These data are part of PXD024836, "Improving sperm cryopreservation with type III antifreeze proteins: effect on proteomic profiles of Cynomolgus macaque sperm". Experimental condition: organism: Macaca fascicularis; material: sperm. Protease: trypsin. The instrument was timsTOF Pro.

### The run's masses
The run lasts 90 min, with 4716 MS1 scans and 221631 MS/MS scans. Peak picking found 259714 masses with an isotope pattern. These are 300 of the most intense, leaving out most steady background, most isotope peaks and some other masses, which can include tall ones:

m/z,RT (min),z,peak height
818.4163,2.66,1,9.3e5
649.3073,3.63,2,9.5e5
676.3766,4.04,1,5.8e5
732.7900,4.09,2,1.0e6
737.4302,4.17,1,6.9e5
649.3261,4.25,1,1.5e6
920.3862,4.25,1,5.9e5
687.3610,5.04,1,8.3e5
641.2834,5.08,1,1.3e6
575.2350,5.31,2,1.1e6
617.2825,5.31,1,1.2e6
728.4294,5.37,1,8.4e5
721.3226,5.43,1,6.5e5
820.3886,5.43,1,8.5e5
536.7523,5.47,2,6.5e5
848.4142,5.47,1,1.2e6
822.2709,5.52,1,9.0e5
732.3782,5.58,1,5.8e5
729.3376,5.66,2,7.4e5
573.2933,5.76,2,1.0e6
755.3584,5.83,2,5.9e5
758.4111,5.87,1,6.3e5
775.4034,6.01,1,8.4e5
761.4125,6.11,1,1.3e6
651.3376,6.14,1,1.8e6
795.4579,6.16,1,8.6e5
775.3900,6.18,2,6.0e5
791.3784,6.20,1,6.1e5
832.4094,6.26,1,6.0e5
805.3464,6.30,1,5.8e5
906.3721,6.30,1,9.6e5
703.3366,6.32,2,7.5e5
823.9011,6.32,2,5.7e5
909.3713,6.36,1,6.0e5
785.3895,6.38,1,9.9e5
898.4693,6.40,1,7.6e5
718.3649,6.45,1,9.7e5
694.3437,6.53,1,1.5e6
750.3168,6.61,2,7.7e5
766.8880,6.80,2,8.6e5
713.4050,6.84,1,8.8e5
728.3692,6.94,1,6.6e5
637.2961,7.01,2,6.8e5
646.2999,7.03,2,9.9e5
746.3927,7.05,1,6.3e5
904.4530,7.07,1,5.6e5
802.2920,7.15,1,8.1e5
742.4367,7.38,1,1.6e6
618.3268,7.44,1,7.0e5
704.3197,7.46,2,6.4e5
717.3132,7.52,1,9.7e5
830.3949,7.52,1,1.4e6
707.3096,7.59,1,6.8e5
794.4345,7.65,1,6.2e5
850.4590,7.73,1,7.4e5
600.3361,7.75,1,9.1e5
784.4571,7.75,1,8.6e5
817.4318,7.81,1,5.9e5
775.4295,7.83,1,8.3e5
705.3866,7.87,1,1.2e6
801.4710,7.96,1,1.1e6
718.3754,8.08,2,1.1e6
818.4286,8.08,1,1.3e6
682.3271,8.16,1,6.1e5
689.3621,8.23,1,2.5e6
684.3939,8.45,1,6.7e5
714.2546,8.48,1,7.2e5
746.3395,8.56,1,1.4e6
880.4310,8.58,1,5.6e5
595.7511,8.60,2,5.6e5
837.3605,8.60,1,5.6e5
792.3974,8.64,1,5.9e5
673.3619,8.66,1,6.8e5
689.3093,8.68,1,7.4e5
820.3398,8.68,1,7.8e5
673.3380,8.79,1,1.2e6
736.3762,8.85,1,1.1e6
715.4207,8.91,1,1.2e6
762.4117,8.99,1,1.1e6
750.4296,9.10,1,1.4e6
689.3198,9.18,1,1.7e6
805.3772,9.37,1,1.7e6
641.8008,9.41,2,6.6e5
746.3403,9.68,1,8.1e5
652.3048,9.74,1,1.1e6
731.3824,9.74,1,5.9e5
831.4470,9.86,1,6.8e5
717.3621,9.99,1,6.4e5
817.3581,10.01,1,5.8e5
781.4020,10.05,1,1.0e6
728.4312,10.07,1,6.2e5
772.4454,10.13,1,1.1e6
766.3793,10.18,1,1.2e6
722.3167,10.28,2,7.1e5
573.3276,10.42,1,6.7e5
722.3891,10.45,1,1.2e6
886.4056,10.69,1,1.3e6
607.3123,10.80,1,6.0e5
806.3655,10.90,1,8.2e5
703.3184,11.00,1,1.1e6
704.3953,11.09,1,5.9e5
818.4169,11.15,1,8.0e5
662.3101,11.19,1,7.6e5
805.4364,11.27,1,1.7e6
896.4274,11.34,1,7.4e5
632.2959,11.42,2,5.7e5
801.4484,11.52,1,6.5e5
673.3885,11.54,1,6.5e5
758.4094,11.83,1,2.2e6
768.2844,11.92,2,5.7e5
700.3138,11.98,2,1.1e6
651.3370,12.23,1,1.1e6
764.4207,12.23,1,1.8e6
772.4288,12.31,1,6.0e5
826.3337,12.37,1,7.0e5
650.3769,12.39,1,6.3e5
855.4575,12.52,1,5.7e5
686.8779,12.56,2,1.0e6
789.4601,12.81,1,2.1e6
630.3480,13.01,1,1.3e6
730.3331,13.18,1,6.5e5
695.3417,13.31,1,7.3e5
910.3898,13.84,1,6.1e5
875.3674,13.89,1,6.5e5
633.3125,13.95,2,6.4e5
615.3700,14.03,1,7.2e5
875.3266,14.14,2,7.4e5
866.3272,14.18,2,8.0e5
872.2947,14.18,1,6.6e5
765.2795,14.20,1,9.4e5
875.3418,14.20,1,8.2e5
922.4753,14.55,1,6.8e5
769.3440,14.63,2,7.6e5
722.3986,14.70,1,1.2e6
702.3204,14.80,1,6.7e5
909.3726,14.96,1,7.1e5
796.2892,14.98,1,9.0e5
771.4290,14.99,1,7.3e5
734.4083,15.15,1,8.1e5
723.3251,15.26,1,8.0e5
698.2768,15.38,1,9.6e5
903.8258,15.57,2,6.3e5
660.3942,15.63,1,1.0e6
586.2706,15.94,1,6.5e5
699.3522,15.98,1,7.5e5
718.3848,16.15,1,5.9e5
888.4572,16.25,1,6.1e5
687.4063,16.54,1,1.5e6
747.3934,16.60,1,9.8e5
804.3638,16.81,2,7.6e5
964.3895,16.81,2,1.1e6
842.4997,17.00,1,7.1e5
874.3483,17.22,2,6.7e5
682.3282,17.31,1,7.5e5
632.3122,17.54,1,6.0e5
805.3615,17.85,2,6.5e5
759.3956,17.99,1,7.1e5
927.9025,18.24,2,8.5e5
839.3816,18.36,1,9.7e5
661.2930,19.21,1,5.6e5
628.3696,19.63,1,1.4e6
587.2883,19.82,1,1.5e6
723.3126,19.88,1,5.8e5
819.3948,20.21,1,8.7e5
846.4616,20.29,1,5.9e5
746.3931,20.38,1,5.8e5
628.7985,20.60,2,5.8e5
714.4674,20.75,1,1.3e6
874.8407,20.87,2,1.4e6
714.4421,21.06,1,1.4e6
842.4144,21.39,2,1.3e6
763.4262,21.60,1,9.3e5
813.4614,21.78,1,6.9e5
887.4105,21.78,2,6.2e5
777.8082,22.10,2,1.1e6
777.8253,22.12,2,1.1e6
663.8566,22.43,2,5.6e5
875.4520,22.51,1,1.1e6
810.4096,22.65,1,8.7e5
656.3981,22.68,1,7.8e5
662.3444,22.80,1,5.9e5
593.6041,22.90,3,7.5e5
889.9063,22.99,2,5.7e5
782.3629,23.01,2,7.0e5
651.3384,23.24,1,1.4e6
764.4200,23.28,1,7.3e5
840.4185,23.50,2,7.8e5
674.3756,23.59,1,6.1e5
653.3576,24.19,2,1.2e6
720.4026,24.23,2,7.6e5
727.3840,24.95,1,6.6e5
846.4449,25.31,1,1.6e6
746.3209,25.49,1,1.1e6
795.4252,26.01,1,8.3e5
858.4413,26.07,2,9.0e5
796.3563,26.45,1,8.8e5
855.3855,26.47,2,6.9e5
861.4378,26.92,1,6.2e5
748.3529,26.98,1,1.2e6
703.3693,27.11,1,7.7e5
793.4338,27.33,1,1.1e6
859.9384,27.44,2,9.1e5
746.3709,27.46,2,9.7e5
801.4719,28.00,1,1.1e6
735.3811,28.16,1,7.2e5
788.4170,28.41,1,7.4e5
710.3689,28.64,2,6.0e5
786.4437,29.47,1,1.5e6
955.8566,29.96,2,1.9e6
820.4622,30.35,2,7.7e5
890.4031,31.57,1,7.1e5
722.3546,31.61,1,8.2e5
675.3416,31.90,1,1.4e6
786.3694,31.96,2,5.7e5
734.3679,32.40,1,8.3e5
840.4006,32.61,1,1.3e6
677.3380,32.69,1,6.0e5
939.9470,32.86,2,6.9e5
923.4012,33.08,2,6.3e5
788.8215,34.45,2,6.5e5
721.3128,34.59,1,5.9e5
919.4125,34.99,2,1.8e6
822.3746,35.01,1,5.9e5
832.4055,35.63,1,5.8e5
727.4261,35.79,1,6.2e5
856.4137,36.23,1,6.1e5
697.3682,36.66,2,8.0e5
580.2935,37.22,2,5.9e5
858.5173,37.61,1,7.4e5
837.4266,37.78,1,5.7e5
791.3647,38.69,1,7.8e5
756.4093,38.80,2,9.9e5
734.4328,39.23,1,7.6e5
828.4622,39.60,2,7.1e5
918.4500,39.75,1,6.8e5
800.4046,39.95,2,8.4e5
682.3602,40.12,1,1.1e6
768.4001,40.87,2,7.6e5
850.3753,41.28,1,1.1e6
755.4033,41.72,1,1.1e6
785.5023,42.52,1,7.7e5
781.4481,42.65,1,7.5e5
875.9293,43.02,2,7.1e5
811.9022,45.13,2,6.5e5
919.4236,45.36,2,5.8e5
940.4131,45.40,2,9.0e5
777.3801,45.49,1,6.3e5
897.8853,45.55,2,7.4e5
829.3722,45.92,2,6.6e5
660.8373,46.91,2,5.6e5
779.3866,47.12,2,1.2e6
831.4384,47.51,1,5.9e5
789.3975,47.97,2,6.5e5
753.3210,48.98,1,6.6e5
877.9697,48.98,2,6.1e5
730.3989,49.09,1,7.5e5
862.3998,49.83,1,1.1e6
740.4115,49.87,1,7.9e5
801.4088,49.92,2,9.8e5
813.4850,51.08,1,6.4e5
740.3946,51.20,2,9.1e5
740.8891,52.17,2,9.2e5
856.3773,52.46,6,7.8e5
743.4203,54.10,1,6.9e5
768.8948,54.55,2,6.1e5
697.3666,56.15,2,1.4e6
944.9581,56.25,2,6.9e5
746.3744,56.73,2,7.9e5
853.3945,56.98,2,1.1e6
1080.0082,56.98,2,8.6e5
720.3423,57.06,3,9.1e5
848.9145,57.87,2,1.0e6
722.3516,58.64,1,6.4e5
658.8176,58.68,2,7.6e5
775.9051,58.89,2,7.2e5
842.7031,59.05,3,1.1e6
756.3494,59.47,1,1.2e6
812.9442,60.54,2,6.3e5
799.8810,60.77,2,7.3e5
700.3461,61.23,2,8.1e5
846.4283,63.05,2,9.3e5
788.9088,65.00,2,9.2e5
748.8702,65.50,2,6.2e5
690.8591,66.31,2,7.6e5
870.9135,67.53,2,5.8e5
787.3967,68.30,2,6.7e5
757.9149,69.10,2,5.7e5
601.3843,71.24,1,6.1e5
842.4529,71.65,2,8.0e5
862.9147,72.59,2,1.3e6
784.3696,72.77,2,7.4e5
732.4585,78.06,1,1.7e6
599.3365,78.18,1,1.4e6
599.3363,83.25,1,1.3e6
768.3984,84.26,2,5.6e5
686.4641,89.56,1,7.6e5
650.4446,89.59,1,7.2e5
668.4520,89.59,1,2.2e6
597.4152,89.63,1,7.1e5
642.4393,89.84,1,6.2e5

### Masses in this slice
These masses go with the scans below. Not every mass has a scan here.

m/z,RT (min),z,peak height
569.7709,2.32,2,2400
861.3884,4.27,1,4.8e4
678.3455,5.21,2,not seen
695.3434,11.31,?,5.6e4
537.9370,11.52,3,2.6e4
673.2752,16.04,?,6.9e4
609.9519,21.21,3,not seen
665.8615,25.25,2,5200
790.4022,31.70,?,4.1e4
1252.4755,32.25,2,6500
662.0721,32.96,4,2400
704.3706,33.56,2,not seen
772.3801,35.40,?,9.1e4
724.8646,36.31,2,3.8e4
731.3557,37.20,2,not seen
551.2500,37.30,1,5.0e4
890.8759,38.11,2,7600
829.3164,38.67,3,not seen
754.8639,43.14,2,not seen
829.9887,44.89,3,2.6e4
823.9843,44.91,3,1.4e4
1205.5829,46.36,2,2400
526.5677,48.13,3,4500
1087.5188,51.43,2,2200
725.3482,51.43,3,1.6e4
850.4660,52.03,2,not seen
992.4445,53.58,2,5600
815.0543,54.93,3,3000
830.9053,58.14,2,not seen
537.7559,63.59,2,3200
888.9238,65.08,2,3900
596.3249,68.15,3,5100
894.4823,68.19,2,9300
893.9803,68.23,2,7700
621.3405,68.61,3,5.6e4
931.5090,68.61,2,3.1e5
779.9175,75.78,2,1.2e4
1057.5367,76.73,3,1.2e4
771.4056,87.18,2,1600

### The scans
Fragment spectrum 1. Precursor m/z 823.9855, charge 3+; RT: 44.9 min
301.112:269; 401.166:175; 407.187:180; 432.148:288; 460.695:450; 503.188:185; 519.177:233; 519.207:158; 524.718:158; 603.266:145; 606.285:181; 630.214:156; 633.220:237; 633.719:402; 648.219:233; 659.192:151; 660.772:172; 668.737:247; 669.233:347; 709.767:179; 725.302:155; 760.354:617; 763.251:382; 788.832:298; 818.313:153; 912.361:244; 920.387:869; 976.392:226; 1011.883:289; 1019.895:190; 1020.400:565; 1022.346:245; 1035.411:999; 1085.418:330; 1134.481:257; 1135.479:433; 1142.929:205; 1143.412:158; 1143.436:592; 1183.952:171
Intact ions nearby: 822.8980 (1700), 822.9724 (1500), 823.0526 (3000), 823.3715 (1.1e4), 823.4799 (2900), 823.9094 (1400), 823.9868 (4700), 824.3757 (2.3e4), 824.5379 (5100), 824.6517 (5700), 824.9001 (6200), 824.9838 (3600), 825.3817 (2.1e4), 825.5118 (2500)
Interpreted peaks: 301.112: b_3; 407.187: y_3; 432.148: b_4; 460.695: y_8 2+; 503.188: int(DMQQ); 519.177: b_5; 603.266: y_11 2+; 606.285: y_5; 630.214: b_6-H2O; 648.219: b_6; 660.772: y_12 2+; 760.354: y_7; 763.251: b_7; 788.832: y_14 2+; 818.313: parent-NH3 3+; 920.387: y_8; 976.392: y_17 2+; 1019.895: y_18 2+; 1022.346: b_9; 1035.411: y_9; 1085.418: y_19 2+; 1134.481: y_10; 1142.929: y_20 2+
Suggested sequence: NADMSEDMQQDAVDC[+57.0215]AT[-18.0106]QAMEK - probable, 85% or something else - outside chance, 15%

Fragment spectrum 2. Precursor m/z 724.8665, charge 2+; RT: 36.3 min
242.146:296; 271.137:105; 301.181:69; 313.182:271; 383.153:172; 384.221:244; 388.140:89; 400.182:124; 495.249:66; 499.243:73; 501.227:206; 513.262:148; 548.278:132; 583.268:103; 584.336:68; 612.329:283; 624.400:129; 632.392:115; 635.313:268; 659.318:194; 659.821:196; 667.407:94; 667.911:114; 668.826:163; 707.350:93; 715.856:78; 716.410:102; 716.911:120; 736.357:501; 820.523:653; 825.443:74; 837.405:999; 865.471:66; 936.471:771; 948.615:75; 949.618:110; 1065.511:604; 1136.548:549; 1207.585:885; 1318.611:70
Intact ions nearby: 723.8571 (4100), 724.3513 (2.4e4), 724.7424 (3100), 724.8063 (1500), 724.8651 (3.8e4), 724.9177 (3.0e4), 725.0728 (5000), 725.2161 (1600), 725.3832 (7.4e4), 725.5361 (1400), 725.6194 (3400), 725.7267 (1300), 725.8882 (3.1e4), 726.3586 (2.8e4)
Interpreted peaks: 242.146: b_2; 271.137: int(QAA); 313.182: b_3; 384.221: b_4; 495.249: b_5-H2O; 513.262: b_5; 548.278: y_4; 584.336: a_6; 612.329: b_6; 635.313: y_5; 659.318: y_12-H2O 2+; 659.821: y_12-H2O 2+ M+1; 715.856: parent-H2O 2+; 736.357: y_6; 837.405: y_7; 936.471: y_8; 1065.511: y_9; 1136.548: y_10; 1207.585: y_11; 1318.611: y_12-NH3
Suggested sequence: IQAAEVTTSLMQ[+0.9840]R - probable, 95%

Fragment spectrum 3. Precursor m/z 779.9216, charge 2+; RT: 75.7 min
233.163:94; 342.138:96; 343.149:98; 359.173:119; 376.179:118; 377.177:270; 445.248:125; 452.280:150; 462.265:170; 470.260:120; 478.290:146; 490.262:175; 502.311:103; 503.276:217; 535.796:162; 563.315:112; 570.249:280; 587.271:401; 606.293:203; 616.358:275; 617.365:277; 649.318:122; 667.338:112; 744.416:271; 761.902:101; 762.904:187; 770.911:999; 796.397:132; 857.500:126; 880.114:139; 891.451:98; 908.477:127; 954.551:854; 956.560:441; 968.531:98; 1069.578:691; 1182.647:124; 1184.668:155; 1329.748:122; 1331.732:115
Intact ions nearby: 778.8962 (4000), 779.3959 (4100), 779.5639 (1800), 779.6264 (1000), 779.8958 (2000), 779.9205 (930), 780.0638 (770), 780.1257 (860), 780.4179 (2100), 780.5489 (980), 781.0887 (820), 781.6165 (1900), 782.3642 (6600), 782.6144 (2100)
Interpreted peaks: 377.177: b_3; 452.280: int(PLQL); 462.265: a_4; 490.262: b_4; 503.276: y_4; 587.271: b_5-H2O; 616.358: y_5; 744.416: y_6; 770.911: parent-H2O 2+; 857.500: y_7; 954.551: y_8; 1069.578: y_9
Suggested sequence: QTFIDPLQLLQDK - secure, 99%

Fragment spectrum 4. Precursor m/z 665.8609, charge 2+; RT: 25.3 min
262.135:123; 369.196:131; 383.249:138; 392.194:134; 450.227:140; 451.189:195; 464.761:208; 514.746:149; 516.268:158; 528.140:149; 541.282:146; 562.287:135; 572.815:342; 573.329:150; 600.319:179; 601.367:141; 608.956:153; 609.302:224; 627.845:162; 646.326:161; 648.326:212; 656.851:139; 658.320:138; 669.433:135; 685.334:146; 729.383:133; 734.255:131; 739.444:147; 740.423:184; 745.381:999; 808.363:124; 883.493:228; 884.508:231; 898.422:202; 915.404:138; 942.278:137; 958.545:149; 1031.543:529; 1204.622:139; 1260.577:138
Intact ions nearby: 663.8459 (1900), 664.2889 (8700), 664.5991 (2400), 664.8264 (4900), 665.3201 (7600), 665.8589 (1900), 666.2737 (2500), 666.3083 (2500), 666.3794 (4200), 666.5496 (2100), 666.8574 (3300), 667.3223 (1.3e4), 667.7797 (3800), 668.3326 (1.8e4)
Interpreted peaks: 262.135: y_2; 516.268: y_9 2+; 572.815: y_10 2+; 648.326: y_5; 656.851: parent-H2O 2+; 745.381: y_6; 1031.543: y_9
Suggested sequence: SVLGTKPSWIDK - favoured, 80% or something else - outside chance, 20%

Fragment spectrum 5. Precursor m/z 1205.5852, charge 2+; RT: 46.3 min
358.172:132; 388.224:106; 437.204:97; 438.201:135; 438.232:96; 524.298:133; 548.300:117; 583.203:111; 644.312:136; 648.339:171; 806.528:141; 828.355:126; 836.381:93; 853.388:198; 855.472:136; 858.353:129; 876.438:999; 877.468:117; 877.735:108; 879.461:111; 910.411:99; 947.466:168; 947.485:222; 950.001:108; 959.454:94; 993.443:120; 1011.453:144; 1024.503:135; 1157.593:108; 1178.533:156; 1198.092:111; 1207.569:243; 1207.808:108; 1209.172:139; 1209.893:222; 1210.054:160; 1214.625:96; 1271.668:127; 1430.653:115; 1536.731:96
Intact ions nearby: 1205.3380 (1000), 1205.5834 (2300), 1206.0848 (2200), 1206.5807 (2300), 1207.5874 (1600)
Interpreted peaks: 853.388: b_8; 876.438: y_8; 910.411: b_9; 947.485: y_9; 993.443: b_10-H2O; 1011.453: b_10; 1157.593: y_11; 1178.533: b_12-H2O; 1214.625: y_12; 1271.668: y_13
Suggested sequence: YLSSVSSEGTQGGPLAPMTGTIEK - probable, 90%

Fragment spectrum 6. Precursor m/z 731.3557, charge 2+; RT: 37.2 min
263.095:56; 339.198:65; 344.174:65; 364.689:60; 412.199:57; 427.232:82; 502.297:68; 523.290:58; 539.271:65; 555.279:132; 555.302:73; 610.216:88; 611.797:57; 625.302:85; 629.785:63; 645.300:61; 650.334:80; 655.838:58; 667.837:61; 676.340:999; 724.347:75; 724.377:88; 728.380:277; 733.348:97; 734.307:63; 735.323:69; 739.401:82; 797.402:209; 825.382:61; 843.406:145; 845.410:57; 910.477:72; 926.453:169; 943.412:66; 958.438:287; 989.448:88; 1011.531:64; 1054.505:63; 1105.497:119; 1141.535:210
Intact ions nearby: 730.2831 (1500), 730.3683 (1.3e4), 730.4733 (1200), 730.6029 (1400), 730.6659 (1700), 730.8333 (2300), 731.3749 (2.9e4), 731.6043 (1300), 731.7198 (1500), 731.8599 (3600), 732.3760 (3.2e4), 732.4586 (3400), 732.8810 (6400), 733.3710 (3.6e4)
Interpreted peaks: 339.198: b_4-H2O; 364.689: y_6 2+; 502.297: y_4; 728.380: y_6; 843.406: y_7; 958.438: y_8; 1105.497: y_9
Suggested sequence: VGSLFDDPENLQK - probable, 90%

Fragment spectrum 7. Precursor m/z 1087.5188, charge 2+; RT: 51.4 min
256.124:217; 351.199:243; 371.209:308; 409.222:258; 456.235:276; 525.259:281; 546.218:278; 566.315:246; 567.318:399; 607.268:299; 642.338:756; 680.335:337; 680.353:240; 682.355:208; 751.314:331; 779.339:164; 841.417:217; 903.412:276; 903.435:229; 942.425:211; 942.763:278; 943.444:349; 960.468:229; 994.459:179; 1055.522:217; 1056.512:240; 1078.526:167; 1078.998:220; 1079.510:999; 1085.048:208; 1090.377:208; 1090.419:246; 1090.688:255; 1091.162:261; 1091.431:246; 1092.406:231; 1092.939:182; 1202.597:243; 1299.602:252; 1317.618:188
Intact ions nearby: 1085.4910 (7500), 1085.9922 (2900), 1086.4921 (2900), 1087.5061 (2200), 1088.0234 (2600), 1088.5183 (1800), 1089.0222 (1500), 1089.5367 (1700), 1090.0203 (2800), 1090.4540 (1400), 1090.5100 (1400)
Interpreted peaks: 256.124: b_3; 351.199: b_4-H2O; 525.259: b_6-H2O; 642.338: b_7; 680.353: y_6; 903.435: y_16 2+; 942.425: y_8; 943.444: b_18-NH3 2+; 1055.522: y_9; 1078.526: parent-H2O 2+; 1078.998: parent-NH3 2+; 1202.597: y_10; 1299.602: y_11-NH3
Suggested sequence: SPAISSVSENFIFDDGVHPR - probable, 90%

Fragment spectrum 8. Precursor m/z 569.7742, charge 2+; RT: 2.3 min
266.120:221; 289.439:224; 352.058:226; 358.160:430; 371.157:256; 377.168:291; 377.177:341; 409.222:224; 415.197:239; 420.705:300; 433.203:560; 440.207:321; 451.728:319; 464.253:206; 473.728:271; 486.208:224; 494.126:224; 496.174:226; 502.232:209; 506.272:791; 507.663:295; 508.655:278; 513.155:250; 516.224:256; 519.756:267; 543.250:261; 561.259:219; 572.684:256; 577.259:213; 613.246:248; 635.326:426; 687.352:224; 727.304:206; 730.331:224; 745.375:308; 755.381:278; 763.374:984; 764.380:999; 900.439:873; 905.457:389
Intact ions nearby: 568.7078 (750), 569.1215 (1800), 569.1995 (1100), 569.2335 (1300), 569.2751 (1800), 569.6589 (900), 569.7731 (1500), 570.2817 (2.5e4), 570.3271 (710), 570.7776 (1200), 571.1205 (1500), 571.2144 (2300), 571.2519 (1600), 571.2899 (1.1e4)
Interpreted peaks: 358.160: b_3-H2O; 561.259: parent-NH3 2+; 635.326: y_5; 730.331: b_6; 745.375: y_6-H2O; 763.374: y_6; 900.439: y_7
Suggested sequence: THHQEPPHR - probable, 95%

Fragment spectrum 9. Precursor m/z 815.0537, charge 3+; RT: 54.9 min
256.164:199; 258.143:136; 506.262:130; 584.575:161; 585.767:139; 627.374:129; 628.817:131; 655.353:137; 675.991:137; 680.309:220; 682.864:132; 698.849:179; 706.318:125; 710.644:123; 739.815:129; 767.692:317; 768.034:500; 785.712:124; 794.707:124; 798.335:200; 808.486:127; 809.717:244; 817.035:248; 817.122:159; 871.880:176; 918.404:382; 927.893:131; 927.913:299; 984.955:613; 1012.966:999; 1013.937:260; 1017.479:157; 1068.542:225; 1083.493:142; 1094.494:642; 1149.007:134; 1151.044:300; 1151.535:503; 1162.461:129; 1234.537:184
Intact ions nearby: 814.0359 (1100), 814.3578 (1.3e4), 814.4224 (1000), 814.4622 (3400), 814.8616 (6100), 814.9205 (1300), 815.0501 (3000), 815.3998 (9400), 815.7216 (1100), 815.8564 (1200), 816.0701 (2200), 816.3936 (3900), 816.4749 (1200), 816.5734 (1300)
Interpreted peaks: 256.164: b_3; 698.849: b_13 2+; 767.692: y_20 3+; 927.913: y_16 2+; 1012.966: y_18 2+; 1083.493: b_20-H2O 2+; 1094.494: y_19 2+; 1149.007: b_21 2+; 1151.044: y_20 2+
Suggested sequence: AALYGLLFHSHADQDDWEGGLK - uncertain, 60% or something else - uncertain, 40%

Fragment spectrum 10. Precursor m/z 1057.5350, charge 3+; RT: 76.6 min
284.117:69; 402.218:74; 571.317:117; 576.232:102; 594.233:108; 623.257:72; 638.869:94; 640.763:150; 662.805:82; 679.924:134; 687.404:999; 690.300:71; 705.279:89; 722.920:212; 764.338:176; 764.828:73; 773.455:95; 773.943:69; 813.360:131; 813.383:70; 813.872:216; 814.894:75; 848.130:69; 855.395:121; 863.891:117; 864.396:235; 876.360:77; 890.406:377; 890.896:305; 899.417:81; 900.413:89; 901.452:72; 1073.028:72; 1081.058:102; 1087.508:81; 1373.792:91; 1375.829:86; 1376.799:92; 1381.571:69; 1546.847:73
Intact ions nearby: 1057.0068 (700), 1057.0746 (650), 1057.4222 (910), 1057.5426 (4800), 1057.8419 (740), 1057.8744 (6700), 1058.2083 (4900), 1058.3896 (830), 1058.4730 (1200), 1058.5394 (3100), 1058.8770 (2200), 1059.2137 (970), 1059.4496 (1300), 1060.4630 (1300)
Interpreted peaks: 284.117: b_3-H2O; 571.317: y_5; 576.232: b_5-H2O; 594.233: b_5; 638.869: y_12 2+; 687.404: y_13 2+; 705.279: b_6-NH3; 722.920: y_14 2+; 773.455: y_15 2+; 1373.792: y_13
Suggested sequence: ATEEYQSGQGTQVFVTAPPSLPVVIGPLER - uncertain, 60% or something else - uncertain, 40%

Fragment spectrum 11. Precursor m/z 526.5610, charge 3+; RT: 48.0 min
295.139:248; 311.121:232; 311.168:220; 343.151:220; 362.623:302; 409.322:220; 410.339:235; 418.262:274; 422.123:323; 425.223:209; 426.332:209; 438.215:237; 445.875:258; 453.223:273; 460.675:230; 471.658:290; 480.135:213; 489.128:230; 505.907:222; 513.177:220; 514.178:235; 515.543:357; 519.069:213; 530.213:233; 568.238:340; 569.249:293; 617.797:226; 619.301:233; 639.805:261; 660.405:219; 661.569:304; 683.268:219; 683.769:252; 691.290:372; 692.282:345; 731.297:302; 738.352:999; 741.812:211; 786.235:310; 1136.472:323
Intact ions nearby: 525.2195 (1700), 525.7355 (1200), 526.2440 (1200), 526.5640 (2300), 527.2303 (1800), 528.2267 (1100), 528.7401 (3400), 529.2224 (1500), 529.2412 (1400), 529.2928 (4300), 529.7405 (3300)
Interpreted peaks: 311.168: b_3; 453.223: y_3; 691.290: y_11 2+; 731.297: y_12-NH3 2+; 738.352: y_6
Suggested sequence: VPNMTC[+57.0215]HGIDFMR - favoured, 70% or something else - outside chance, 30%

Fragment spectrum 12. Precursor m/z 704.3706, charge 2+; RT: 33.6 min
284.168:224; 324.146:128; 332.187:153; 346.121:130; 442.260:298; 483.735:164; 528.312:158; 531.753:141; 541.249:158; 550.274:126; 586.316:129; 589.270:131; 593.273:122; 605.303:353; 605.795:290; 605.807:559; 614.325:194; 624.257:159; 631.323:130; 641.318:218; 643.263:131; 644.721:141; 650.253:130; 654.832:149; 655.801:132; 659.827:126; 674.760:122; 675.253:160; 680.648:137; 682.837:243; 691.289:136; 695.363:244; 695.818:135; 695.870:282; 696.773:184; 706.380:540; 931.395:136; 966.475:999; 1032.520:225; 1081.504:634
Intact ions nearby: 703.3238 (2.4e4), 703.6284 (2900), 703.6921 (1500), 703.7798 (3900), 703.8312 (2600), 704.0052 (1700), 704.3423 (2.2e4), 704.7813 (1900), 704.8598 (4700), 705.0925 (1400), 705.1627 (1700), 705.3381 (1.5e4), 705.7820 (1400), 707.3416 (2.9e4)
Interpreted peaks: 284.168: y_2; 442.260: b_4; 541.249: y_9 2+; 605.303: y_10 2+; 631.323: b_11 2+; 641.318: y_5; 654.832: y_11 2+; 695.363: parent-H2O 2+; 695.870: parent-H2O 2+ M+1; 966.475: y_8; 1081.504: y_9
Suggested sequence: VVKDPVEDELHK - secure, 99%

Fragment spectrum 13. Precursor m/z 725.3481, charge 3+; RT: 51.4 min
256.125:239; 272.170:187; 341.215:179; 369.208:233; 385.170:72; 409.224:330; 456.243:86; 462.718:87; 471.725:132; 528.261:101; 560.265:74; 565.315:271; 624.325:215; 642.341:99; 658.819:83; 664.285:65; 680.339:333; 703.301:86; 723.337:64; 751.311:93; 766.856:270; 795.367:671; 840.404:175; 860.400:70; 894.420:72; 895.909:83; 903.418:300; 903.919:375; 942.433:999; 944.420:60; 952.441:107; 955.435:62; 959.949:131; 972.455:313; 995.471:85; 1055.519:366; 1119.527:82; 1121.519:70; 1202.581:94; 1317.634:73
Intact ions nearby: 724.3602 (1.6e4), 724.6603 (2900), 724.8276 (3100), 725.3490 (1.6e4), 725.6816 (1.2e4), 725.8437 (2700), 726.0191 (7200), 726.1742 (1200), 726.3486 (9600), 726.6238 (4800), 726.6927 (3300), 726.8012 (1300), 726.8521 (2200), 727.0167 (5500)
Same neutral mass as scan 7, in a different charge state and at about the same time. The peaks in common include scan 7's b_3, b_7, y_6, y_8, y_9, y_10 and y_16 2+.
Interpreted peaks: 256.125: b_3; 272.170: y_2; 341.215: a_4; 369.208: b_4; 409.224: y_3; 456.243: b_5; 462.718: y_8-H2O 2+; 471.725: y_8 2+; 528.261: y_9 2+; 565.315: y_5; 624.325: b_7-H2O; 642.341: b_7; 658.819: y_11 2+; 680.339: y_6; 723.337: y_12 2+; 766.856: y_13 2+; 795.367: y_7; 840.404: b_9-H2O; 894.420: y_16-H2O 2+; 903.418: y_16 2+; 903.919: y_16 2+ M+1; 942.433: y_8; 955.435: b_10-NH3; 959.949: y_17 2+; 972.455: b_10; 995.471: y_18 2+; 1055.519: y_9; 1119.527: b_11; 1202.581: y_10
Suggested sequence: SPAISSVSENFIFDDGVHPR - secure, 99%

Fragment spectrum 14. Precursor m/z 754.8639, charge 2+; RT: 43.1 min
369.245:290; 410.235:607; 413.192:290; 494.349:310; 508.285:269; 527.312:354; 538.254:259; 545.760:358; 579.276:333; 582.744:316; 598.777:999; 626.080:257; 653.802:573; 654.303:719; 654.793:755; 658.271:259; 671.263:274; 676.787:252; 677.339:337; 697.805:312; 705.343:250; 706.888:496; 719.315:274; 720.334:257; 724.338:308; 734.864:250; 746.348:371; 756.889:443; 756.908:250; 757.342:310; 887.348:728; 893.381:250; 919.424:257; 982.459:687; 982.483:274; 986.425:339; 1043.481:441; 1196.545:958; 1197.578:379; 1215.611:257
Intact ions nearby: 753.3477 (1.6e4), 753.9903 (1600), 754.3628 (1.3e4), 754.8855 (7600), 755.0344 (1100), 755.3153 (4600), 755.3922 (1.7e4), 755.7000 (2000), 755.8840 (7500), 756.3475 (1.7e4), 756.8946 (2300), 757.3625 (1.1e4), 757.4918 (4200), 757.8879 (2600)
Interpreted peaks: 410.235: b_4; 413.192: y_3; 598.777: y_10 2+; 653.802: y_11-H2O 2+; 654.303: y_11-NH3 2+; 671.263: y_5; 746.348: parent-NH3 2+; 887.348: y_7; 986.425: y_8; 1196.545: y_10
Suggested sequence: ALQPIVSEEEWAH - favoured, 75% or something else - outside chance, 25%

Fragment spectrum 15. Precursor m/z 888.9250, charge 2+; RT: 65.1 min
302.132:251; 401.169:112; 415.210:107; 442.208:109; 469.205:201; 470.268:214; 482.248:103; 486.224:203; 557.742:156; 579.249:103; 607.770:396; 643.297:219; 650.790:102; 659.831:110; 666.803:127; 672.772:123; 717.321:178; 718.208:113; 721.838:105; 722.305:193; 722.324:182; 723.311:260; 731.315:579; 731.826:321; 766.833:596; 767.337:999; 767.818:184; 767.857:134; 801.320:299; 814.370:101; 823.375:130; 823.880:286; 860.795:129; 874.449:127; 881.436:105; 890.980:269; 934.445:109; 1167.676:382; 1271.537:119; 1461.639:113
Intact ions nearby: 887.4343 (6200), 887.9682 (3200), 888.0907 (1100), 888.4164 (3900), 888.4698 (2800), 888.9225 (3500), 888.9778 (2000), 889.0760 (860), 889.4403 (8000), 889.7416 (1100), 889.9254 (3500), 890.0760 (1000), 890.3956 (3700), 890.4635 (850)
Interpreted peaks: 302.132: int(TEA); 415.210: int(TEAL); 722.305: b_13-H2O 2+; 731.315: b_13 2+; 766.833: b_14 2+; 767.337: b_14 2+ M+1; 801.320: b_7; 814.370: b_15-H2O 2+; 823.375: b_15 2+
Suggested sequence: RPSANC[+57.0215]DPFSVTEALI - favoured, 80% or something else - outside chance, 20%

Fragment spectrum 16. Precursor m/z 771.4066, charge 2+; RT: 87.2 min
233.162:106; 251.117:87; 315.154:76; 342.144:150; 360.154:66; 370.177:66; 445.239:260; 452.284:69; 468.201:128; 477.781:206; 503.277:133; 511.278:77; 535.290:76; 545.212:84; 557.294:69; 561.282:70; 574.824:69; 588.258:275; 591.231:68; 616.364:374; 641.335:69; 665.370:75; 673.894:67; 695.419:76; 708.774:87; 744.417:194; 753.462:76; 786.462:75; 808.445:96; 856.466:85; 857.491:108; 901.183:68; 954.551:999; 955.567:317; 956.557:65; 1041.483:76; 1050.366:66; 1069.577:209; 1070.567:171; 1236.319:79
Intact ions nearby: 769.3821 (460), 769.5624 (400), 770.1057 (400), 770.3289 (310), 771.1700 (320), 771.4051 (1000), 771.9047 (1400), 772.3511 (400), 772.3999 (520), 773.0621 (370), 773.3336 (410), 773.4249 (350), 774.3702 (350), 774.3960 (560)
Compared with scan 3, this peptide measures about 17.03 Da lighter. Recurring here: scan 3's y_4, y_5, y_6, y_7, y_8 and y_9. Shifted by that mass: scan 3's b_3 to 360.154.
Interpreted peaks: 342.144: b_3-H2O; 360.154: b_3; 452.284: int(PLQL); 477.781: y_8 2+; 503.277: y_4; 535.290: y_9 2+; 588.258: b_5; 616.364: y_5; 665.370: y_11 2+; 744.417: y_6; 857.491: y_7; 954.551: y_8; 1069.577: y_9
Suggested sequence: [-17.0265]-QTFIDPLQLLQDK - secure, 99%

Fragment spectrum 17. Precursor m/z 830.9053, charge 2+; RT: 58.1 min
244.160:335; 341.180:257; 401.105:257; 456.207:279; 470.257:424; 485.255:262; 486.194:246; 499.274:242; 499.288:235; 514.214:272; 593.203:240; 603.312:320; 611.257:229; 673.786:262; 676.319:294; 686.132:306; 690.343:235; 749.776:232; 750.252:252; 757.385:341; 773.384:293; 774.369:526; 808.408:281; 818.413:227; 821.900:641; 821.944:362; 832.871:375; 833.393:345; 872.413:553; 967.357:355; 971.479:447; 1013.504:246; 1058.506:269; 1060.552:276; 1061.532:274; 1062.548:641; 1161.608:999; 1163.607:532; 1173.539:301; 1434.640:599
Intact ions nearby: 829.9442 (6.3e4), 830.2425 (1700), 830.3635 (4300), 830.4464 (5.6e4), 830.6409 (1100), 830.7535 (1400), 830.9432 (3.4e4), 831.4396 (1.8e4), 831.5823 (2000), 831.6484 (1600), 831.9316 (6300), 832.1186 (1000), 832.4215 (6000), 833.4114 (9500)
Interpreted peaks: 603.312: b_6; 690.343: b_7; 757.385: y_6; 774.369: y_14 2+; 821.900: parent-H2O 2+; 872.413: y_7; 971.479: y_8; 1058.506: y_9; 1173.539: y_10; 1434.640: y_13
Suggested sequence: IIGGFDSVDYFNSVK - secure, 99%

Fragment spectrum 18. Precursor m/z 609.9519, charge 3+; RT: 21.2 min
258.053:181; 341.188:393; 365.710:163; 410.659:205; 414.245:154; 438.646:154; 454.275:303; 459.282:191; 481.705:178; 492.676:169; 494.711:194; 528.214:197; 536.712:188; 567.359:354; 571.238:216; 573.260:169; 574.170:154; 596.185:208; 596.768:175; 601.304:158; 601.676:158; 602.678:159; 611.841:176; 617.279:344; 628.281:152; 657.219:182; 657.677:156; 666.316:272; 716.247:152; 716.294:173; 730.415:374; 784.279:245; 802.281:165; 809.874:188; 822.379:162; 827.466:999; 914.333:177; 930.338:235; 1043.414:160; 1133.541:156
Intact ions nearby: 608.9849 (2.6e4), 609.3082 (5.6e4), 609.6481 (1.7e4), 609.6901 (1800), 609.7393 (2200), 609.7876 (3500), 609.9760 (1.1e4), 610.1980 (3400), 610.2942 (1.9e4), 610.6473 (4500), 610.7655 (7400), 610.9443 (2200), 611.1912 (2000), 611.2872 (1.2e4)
Interpreted peaks: 258.053: b_2-NH3; 341.188: y_3; 365.710: y_6 2+; 454.275: y_4; 492.676: b_8-NH3 2+; 528.214: int(QHDF); 567.359: y_5; 730.415: y_6; 784.279: b_6-H2O; 802.281: b_6; 827.466: y_7; 930.338: b_7
Suggested sequence: NC[+57.0215]QHDFQAPYLLHGK - secure, 99%

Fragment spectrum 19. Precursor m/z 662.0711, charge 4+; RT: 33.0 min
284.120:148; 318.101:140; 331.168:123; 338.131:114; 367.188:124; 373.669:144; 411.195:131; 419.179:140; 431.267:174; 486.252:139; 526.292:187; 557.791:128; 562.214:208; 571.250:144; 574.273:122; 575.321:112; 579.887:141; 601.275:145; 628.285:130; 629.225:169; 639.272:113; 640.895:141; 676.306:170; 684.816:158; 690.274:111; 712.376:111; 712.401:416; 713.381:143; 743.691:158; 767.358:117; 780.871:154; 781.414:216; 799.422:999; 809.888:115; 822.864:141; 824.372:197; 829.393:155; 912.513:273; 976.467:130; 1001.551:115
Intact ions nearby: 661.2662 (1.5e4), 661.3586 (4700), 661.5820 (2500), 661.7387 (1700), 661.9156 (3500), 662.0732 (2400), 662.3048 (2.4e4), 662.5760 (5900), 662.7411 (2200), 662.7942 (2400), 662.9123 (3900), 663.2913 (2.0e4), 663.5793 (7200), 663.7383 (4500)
Interpreted peaks: 284.120: int(PEG); 411.195: int(SSVH); 486.252: b_4; 526.292: y_4; 557.791: y_10 2+; 601.275: b_5; 676.306: b_12-NH3 2+; 712.401: y_6; 780.871: y_14 2+; 781.414: y_7-H2O; 799.422: y_7; 912.513: y_8
Suggested sequence: KLEDDLNEKPEGYDSLSSVHLEK - probable, 90%

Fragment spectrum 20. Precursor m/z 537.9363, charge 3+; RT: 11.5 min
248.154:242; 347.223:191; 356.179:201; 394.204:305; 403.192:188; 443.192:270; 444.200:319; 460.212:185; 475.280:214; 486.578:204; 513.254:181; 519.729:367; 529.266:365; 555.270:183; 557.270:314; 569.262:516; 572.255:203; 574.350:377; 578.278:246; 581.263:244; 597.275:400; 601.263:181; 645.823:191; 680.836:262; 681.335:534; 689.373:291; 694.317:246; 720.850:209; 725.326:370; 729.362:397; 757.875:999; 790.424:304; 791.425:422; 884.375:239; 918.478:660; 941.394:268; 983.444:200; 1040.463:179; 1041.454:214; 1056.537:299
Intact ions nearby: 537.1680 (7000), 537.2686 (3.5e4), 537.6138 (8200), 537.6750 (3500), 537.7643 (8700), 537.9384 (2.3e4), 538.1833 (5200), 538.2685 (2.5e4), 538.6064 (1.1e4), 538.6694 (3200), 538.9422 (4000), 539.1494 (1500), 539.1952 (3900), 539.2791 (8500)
Interpreted peaks: 248.154: y_2; 347.223: y_3; 394.204: b_5; 403.192: int(PAAY); 444.200: int(QTDV); 475.280: y_4; 486.578: y_13 3+; 519.729: b_10 2+; 557.270: b_6; 569.262: b_11 2+; 574.350: y_5; 680.836: y_12 2+; 689.373: y_6; 694.317: b_7; 720.850: y_13-NH3 2+; 729.362: y_13 2+; 757.875: y_14 2+; 790.424: y_7; 918.478: y_8
Suggested sequence: PGPAAYHQTDVQVTK - secure, 99%

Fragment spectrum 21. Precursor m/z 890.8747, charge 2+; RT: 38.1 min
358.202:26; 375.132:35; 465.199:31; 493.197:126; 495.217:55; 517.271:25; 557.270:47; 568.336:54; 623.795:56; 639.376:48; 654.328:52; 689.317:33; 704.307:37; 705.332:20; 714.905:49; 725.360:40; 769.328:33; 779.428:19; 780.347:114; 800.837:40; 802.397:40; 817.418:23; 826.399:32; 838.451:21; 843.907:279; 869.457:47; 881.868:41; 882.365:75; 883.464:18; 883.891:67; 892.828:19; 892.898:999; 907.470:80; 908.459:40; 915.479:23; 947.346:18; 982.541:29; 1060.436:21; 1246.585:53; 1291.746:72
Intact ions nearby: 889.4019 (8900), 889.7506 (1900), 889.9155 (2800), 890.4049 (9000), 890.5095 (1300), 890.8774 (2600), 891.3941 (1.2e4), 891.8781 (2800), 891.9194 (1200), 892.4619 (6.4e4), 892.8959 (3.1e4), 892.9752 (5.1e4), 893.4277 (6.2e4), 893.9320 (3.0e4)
Interpreted peaks: 375.132: b_3; 557.270: y_5; 623.795: y_11 2+; 769.328: y_13 2+; 817.418: y_7; 881.868: parent-H2O 2+; 882.365: parent-NH3 2+; 1246.585: y_11
Suggested sequence: ENMC[+57.0215]PSMNLFSHGTR - favoured, 75% or something else - outside chance, 25%

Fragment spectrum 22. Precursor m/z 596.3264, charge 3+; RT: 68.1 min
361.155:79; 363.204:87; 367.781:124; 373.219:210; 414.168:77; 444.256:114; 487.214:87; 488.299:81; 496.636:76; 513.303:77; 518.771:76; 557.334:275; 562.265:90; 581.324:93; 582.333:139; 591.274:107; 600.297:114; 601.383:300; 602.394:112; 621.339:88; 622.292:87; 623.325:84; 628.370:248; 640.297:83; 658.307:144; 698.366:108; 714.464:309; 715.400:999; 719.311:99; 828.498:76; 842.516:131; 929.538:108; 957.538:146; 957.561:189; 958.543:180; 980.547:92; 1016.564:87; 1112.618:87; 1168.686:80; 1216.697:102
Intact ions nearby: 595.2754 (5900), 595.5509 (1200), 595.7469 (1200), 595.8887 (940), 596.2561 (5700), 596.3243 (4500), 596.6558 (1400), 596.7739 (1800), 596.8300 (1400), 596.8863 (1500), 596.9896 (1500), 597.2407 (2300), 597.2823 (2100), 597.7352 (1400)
Interpreted peaks: 361.155: b_3; 373.219: y_3; 444.256: y_4; 557.334: y_5; 628.370: y_6; 715.400: y_7; 828.498: y_8; 929.538: y_9; 1016.564: y_10; 1112.618: y_11-NH3; 1216.697: y_12
Suggested sequence: MQTPISLSTLSAIATPR - secure, 99%

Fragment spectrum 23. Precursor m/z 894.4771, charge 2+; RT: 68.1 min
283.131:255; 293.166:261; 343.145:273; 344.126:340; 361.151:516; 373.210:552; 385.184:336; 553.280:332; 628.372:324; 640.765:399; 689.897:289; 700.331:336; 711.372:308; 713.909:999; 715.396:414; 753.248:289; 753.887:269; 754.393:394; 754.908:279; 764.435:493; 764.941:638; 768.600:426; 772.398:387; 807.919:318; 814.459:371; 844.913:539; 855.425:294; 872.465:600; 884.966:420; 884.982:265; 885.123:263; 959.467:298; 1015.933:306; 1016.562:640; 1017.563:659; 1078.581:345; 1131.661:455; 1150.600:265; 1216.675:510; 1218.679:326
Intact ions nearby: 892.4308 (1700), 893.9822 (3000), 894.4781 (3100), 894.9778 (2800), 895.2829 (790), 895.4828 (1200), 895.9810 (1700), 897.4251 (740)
Interpreted peaks: 343.145: b_3-H2O; 344.126: b_3-NH3; 361.151: b_3; 373.210: y_3; 553.280: b_5-H2O; 628.372: y_6; 713.909: y_14 2+; 715.396: y_7; 764.435: y_15 2+; 764.941: y_15 2+ M+1; 884.982: parent-H2O 2+; 959.467: b_9; 1016.562: y_10; 1017.563: y_10 M+1; 1216.675: y_12
Suggested sequence: MQTPISLSTLSAIATPR as its M+1 isotope - probable, 90%

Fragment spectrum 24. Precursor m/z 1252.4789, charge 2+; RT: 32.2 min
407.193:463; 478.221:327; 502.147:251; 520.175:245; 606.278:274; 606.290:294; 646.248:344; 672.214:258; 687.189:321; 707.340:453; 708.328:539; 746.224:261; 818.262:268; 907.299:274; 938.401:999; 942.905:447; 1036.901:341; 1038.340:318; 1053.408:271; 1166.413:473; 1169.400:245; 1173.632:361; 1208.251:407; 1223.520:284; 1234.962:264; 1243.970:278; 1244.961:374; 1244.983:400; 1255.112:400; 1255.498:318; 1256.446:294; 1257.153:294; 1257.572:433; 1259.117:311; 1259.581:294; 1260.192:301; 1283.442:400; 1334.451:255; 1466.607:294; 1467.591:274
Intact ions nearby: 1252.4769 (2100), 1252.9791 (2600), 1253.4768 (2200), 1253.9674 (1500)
Compared with scan 1, the neutral mass is about 34.01 Da heavier. Recurring here: that scan's y_3 and y_5. Shifted by that mass, divided by the ion's charge: scan 1's y_18 2+ to 1036.901.
Interpreted peaks: 407.193: y_3; 478.221: y_4; 606.290: y_5; 707.340: y_6; 746.224: b_7-NH3; 938.401: y_8; 1036.901: y_18 2+; 1038.340: b_9; 1053.408: y_9; 1166.413: b_10; 1223.520: y_11; 1243.970: parent-NH3 2+; 1334.451: b_12-H2O; 1466.607: y_13
Suggested sequence: NADMSEDM[+15.9949]QQDAVDC[+57.0215]ATQAMEK - probable, 85% or NADM[+15.9949]SEDMQQDAVDC[+57.0215]ATQAMEK - outside chance, 5%

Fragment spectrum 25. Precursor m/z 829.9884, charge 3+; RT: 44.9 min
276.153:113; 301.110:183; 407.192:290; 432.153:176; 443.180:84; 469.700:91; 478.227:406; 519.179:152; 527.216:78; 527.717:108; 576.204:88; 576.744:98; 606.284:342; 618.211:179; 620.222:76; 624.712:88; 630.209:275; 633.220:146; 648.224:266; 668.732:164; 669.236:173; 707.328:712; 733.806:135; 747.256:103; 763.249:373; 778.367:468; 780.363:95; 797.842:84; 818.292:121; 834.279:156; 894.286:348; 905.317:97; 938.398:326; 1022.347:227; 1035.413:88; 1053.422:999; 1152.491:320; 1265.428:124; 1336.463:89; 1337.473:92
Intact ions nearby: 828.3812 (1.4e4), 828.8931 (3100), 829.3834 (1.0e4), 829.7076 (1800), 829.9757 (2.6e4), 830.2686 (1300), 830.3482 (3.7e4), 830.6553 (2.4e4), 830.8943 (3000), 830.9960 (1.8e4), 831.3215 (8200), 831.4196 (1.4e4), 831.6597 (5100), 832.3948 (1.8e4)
Against scan 24, the neutral mass is about 16.00 Da lighter. Recurring here: that scan's y_3, y_4, y_5, y_6, y_8 and y_9. Moved by the same mass: that scan's b_9 to 1022.347.
Interpreted peaks: 276.153: y_2; 301.110: b_3; 407.192: y_3; 432.153: b_4; 443.180: int(QQDA); 469.700: y_8 2+; 478.227: y_4; 519.179: b_5; 527.216: y_9 2+; 576.744: y_10 2+; 606.284: y_5; 630.209: b_6-H2O; 648.224: b_6; 707.328: y_6; 733.806: y_13 2+; 763.249: b_7; 778.367: y_7; 797.842: y_14 2+; 894.286: b_8; 938.398: y_8; 1022.347: b_9; 1035.413: y_9-H2O; 1053.422: y_9; 1152.491: y_10; 1265.428: b_11; 1336.463: b_12; 1337.473: b_12 M+1
Suggested sequence: NADMSEDMQQDAVDC[+57.0215]ATQAMEK - secure, 99%

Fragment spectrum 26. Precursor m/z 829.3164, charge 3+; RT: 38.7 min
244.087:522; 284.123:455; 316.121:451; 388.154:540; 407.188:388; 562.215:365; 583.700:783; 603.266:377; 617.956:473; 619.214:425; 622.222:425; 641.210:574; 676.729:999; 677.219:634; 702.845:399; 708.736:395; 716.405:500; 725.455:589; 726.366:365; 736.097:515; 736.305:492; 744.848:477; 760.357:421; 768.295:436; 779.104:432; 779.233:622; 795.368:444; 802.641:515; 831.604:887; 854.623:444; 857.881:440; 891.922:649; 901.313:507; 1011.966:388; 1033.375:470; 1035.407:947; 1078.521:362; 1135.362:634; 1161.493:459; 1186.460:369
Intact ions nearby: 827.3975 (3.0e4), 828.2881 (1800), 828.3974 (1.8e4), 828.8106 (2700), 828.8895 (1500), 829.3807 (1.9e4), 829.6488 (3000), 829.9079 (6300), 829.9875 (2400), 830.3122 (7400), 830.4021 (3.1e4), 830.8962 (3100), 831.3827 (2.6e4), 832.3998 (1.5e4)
Interpreted peaks: -
Suggested sequence: none found

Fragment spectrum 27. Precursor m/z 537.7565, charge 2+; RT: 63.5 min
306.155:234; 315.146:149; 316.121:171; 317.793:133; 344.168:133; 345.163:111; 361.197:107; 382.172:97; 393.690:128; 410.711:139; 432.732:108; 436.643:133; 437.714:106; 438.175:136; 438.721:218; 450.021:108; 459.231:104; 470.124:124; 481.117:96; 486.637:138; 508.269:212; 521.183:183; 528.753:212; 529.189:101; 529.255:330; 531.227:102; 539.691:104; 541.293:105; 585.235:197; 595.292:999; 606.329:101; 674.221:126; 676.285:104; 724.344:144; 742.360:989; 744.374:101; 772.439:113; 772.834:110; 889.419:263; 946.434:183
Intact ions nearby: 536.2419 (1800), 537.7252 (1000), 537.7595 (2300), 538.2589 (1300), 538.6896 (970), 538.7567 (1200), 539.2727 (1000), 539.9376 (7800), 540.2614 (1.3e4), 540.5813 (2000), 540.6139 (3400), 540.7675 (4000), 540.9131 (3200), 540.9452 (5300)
Interpreted peaks: 315.146: b_3-H2O; 316.121: b_3-NH3; 344.168: y_2-NH3; 361.197: y_2; 382.172: int(FFS); 508.269: y_3; 528.753: parent-H2O 2+; 529.255: parent-NH3 2+; 595.292: y_4; 724.344: y_5-H2O; 742.360: y_5; 889.419: y_6; 946.434: y_7
Suggested sequence: QGFFSFWR - secure, 99%

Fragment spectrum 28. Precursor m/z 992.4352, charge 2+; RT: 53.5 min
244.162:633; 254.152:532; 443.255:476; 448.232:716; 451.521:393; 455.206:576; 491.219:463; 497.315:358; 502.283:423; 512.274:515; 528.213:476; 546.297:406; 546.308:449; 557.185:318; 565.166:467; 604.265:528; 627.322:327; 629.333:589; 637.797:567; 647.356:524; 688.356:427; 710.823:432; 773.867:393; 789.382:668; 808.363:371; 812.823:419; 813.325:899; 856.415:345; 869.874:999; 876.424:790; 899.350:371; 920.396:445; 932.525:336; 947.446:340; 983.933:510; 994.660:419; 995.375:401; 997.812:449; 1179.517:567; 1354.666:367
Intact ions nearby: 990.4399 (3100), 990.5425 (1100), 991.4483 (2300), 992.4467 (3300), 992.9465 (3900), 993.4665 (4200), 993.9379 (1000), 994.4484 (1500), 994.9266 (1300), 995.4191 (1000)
Interpreted peaks: 244.162: y_2; 546.308: b_4; 629.333: b_5-H2O; 647.356: b_5; 789.382: y_7; 812.823: y_14 2+; 876.424: y_8; 947.446: y_9; 983.933: parent-NH3 2+
Suggested sequence: VFIWTC[+57.0215]DDASGNTWSPK - probable, 90%

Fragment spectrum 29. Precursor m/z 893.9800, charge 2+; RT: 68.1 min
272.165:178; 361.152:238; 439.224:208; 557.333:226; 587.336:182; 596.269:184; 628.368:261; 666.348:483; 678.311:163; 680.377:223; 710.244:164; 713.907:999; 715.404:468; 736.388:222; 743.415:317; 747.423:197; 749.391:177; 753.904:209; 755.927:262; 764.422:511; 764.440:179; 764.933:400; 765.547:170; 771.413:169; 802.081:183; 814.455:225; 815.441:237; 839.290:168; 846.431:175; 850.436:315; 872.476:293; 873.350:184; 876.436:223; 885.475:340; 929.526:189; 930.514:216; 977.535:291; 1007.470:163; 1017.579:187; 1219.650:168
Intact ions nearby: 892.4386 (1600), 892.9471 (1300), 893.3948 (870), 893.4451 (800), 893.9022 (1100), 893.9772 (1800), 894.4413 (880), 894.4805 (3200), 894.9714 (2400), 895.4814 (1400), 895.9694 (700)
The same neutral mass as scan 22, in a different charge state and at about the same time. Recurring here: that scan's b_3, y_5, y_6, y_7 and y_9.
Interpreted peaks: 272.165: y_2; 361.152: b_3; 557.333: y_5; 628.368: y_6; 713.907: y_14 2+; 715.404: y_7; 755.927: y_15-NH3 2+; 764.440: y_15 2+; 771.413: b_7; 885.475: parent-NH3 2+; 929.526: y_9
Suggested sequence: MQTPISLSTLSAIATPR - probable, 90%

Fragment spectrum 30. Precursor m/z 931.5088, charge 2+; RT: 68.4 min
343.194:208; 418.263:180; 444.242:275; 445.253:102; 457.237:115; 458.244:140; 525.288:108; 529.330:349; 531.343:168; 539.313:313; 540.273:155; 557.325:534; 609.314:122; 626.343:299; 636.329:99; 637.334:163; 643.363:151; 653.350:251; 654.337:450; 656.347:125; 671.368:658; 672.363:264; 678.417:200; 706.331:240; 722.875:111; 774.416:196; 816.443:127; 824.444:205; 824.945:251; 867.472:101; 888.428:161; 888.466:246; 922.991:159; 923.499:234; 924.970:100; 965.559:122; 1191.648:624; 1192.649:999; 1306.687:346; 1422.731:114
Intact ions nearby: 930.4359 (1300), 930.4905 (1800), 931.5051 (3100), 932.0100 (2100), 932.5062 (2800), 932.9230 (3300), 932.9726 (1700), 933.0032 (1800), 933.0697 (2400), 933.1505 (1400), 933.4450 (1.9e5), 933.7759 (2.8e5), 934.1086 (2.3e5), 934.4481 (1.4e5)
Interpreted peaks: 343.194: int(LTQ); 418.263: y_4; 444.242: b_4; 457.237: int(TQLN); 529.330: a_5; 531.343: y_5; 539.313: b_5-H2O; 557.325: b_5; 653.350: y_12 2+; 654.337: b_6-NH3; 671.368: b_6; 678.417: y_6; 824.444: y_15 2+; 824.945: y_15 2+ M+1; 922.991: parent-NH3 2+; 923.499: parent-NH3 2+ M+1; 965.559: y_9; 1191.648: y_11
Suggested sequence: TLTQLNPESSLFIIASK - secure, 98%

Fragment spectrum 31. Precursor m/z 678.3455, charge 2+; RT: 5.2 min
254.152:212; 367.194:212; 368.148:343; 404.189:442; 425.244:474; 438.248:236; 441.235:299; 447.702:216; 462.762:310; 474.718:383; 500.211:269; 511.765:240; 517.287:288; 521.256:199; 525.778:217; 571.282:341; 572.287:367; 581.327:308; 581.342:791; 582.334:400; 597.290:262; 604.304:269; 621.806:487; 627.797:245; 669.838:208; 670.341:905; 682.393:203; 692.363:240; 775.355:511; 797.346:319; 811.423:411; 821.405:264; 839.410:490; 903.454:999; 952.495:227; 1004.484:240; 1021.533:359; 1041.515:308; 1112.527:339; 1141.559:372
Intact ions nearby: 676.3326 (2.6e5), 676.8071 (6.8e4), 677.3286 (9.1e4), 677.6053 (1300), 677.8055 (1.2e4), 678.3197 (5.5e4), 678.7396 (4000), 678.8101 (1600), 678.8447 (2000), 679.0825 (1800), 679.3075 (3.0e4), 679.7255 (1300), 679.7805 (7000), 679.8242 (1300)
Interpreted peaks: 404.189: y_3; 500.211: int(ELC[+57.0215]P); 511.765: y_8-H2O 2+; 517.287: y_4; 571.282: y_9 2+; 581.342: b_5; 621.806: y_10 2+; 669.838: parent-NH3 2+; 692.363: b_6-H2O; 775.355: y_6; 811.423: a_7; 821.405: b_7-H2O; 839.410: b_7; 903.454: y_7; 952.495: b_8; 1112.527: b_9; 1141.559: y_9
Suggested sequence: LTTHKEELC[+57.0215]PK - secure, 99%

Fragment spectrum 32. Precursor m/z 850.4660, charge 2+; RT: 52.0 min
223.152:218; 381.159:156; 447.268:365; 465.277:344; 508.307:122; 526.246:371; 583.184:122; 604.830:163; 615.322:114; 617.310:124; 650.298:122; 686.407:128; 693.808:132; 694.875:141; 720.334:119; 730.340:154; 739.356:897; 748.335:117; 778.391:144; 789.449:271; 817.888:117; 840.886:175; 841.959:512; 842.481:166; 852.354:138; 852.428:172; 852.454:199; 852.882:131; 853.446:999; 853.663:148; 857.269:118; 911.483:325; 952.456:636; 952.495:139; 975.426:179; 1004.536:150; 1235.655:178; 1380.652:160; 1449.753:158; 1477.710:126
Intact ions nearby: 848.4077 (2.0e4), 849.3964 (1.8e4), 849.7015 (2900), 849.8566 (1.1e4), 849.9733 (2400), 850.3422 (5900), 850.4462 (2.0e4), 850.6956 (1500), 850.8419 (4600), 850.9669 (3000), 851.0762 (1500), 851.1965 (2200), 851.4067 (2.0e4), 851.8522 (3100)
Interpreted peaks: 223.152: a_2; 447.268: b_4-H2O; 465.277: b_4; 508.307: y_4; 694.875: b_13-H2O 2+; 789.449: b_7; 841.959: parent-NH3 2+; 911.483: y_8; 1004.536: b_9; 1235.655: y_11; 1449.753: y_13
Suggested sequence: HITLPNLTNTSLTFK - probable, 90%

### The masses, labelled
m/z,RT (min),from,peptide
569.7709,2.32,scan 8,THHQEPPHR
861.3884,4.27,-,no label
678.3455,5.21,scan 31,LTTHKEELC[+57.0215]PK
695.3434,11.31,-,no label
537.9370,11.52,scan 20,PGPAAYHQTDVQVTK
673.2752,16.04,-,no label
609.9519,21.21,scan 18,NC[+57.0215]QHDFQAPYLLHGK
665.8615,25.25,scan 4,SVLGTKPSWIDK (uncertain)
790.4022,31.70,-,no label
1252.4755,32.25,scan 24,NADMSEDM[+15.9949]QQDAVDC[+57.0215]ATQAMEK (site uncertain)
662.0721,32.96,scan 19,KLEDDLNEKPEGYDSLSSVHLEK
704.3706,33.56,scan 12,VVKDPVEDELHK
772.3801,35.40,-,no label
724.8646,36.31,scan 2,IQAAEVTTSLMQ[+0.9840]R
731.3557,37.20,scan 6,VGSLFDDPENLQK
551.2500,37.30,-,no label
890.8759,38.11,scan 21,ENMC[+57.0215]PSMNLFSHGTR (uncertain)
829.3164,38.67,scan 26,no label
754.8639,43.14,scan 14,ALQPIVSEEEWAH (uncertain)
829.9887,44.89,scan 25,NADMSEDMQQDAVDC[+57.0215]ATQAMEK
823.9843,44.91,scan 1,NADMSEDMQQDAVDC[+57.0215]AT[-18.0106]QAMEK
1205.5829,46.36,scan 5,YLSSVSSEGTQGGPLAPMTGTIEK
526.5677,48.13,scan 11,VPNMTC[+57.0215]HGIDFMR (uncertain)
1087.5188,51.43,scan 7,SPAISSVSENFIFDDGVHPR
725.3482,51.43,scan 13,SPAISSVSENFIFDDGVHPR
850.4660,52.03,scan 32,HITLPNLTNTSLTFK
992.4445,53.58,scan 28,VFIWTC[+57.0215]DDASGNTWSPK
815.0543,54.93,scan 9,AALYGLLFHSHADQDDWEGGLK (uncertain)
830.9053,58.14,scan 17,IIGGFDSVDYFNSVK
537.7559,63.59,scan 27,QGFFSFWR
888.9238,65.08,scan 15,RPSANC[+57.0215]DPFSVTEALI (uncertain)
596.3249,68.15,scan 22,MQTPISLSTLSAIATPR
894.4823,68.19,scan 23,MQTPISLSTLSAIATPR as its M+1 isotope
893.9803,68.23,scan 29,MQTPISLSTLSAIATPR
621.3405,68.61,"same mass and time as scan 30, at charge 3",TLTQLNPESSLFIIASK
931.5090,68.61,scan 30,TLTQLNPESSLFIIASK
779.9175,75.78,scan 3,QTFIDPLQLLQDK
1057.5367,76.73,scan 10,ATEEYQSGQGTQVFVTAPPSLPVVIGPLER (uncertain)
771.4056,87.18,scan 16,[-17.0265]-QTFIDPLQLLQDK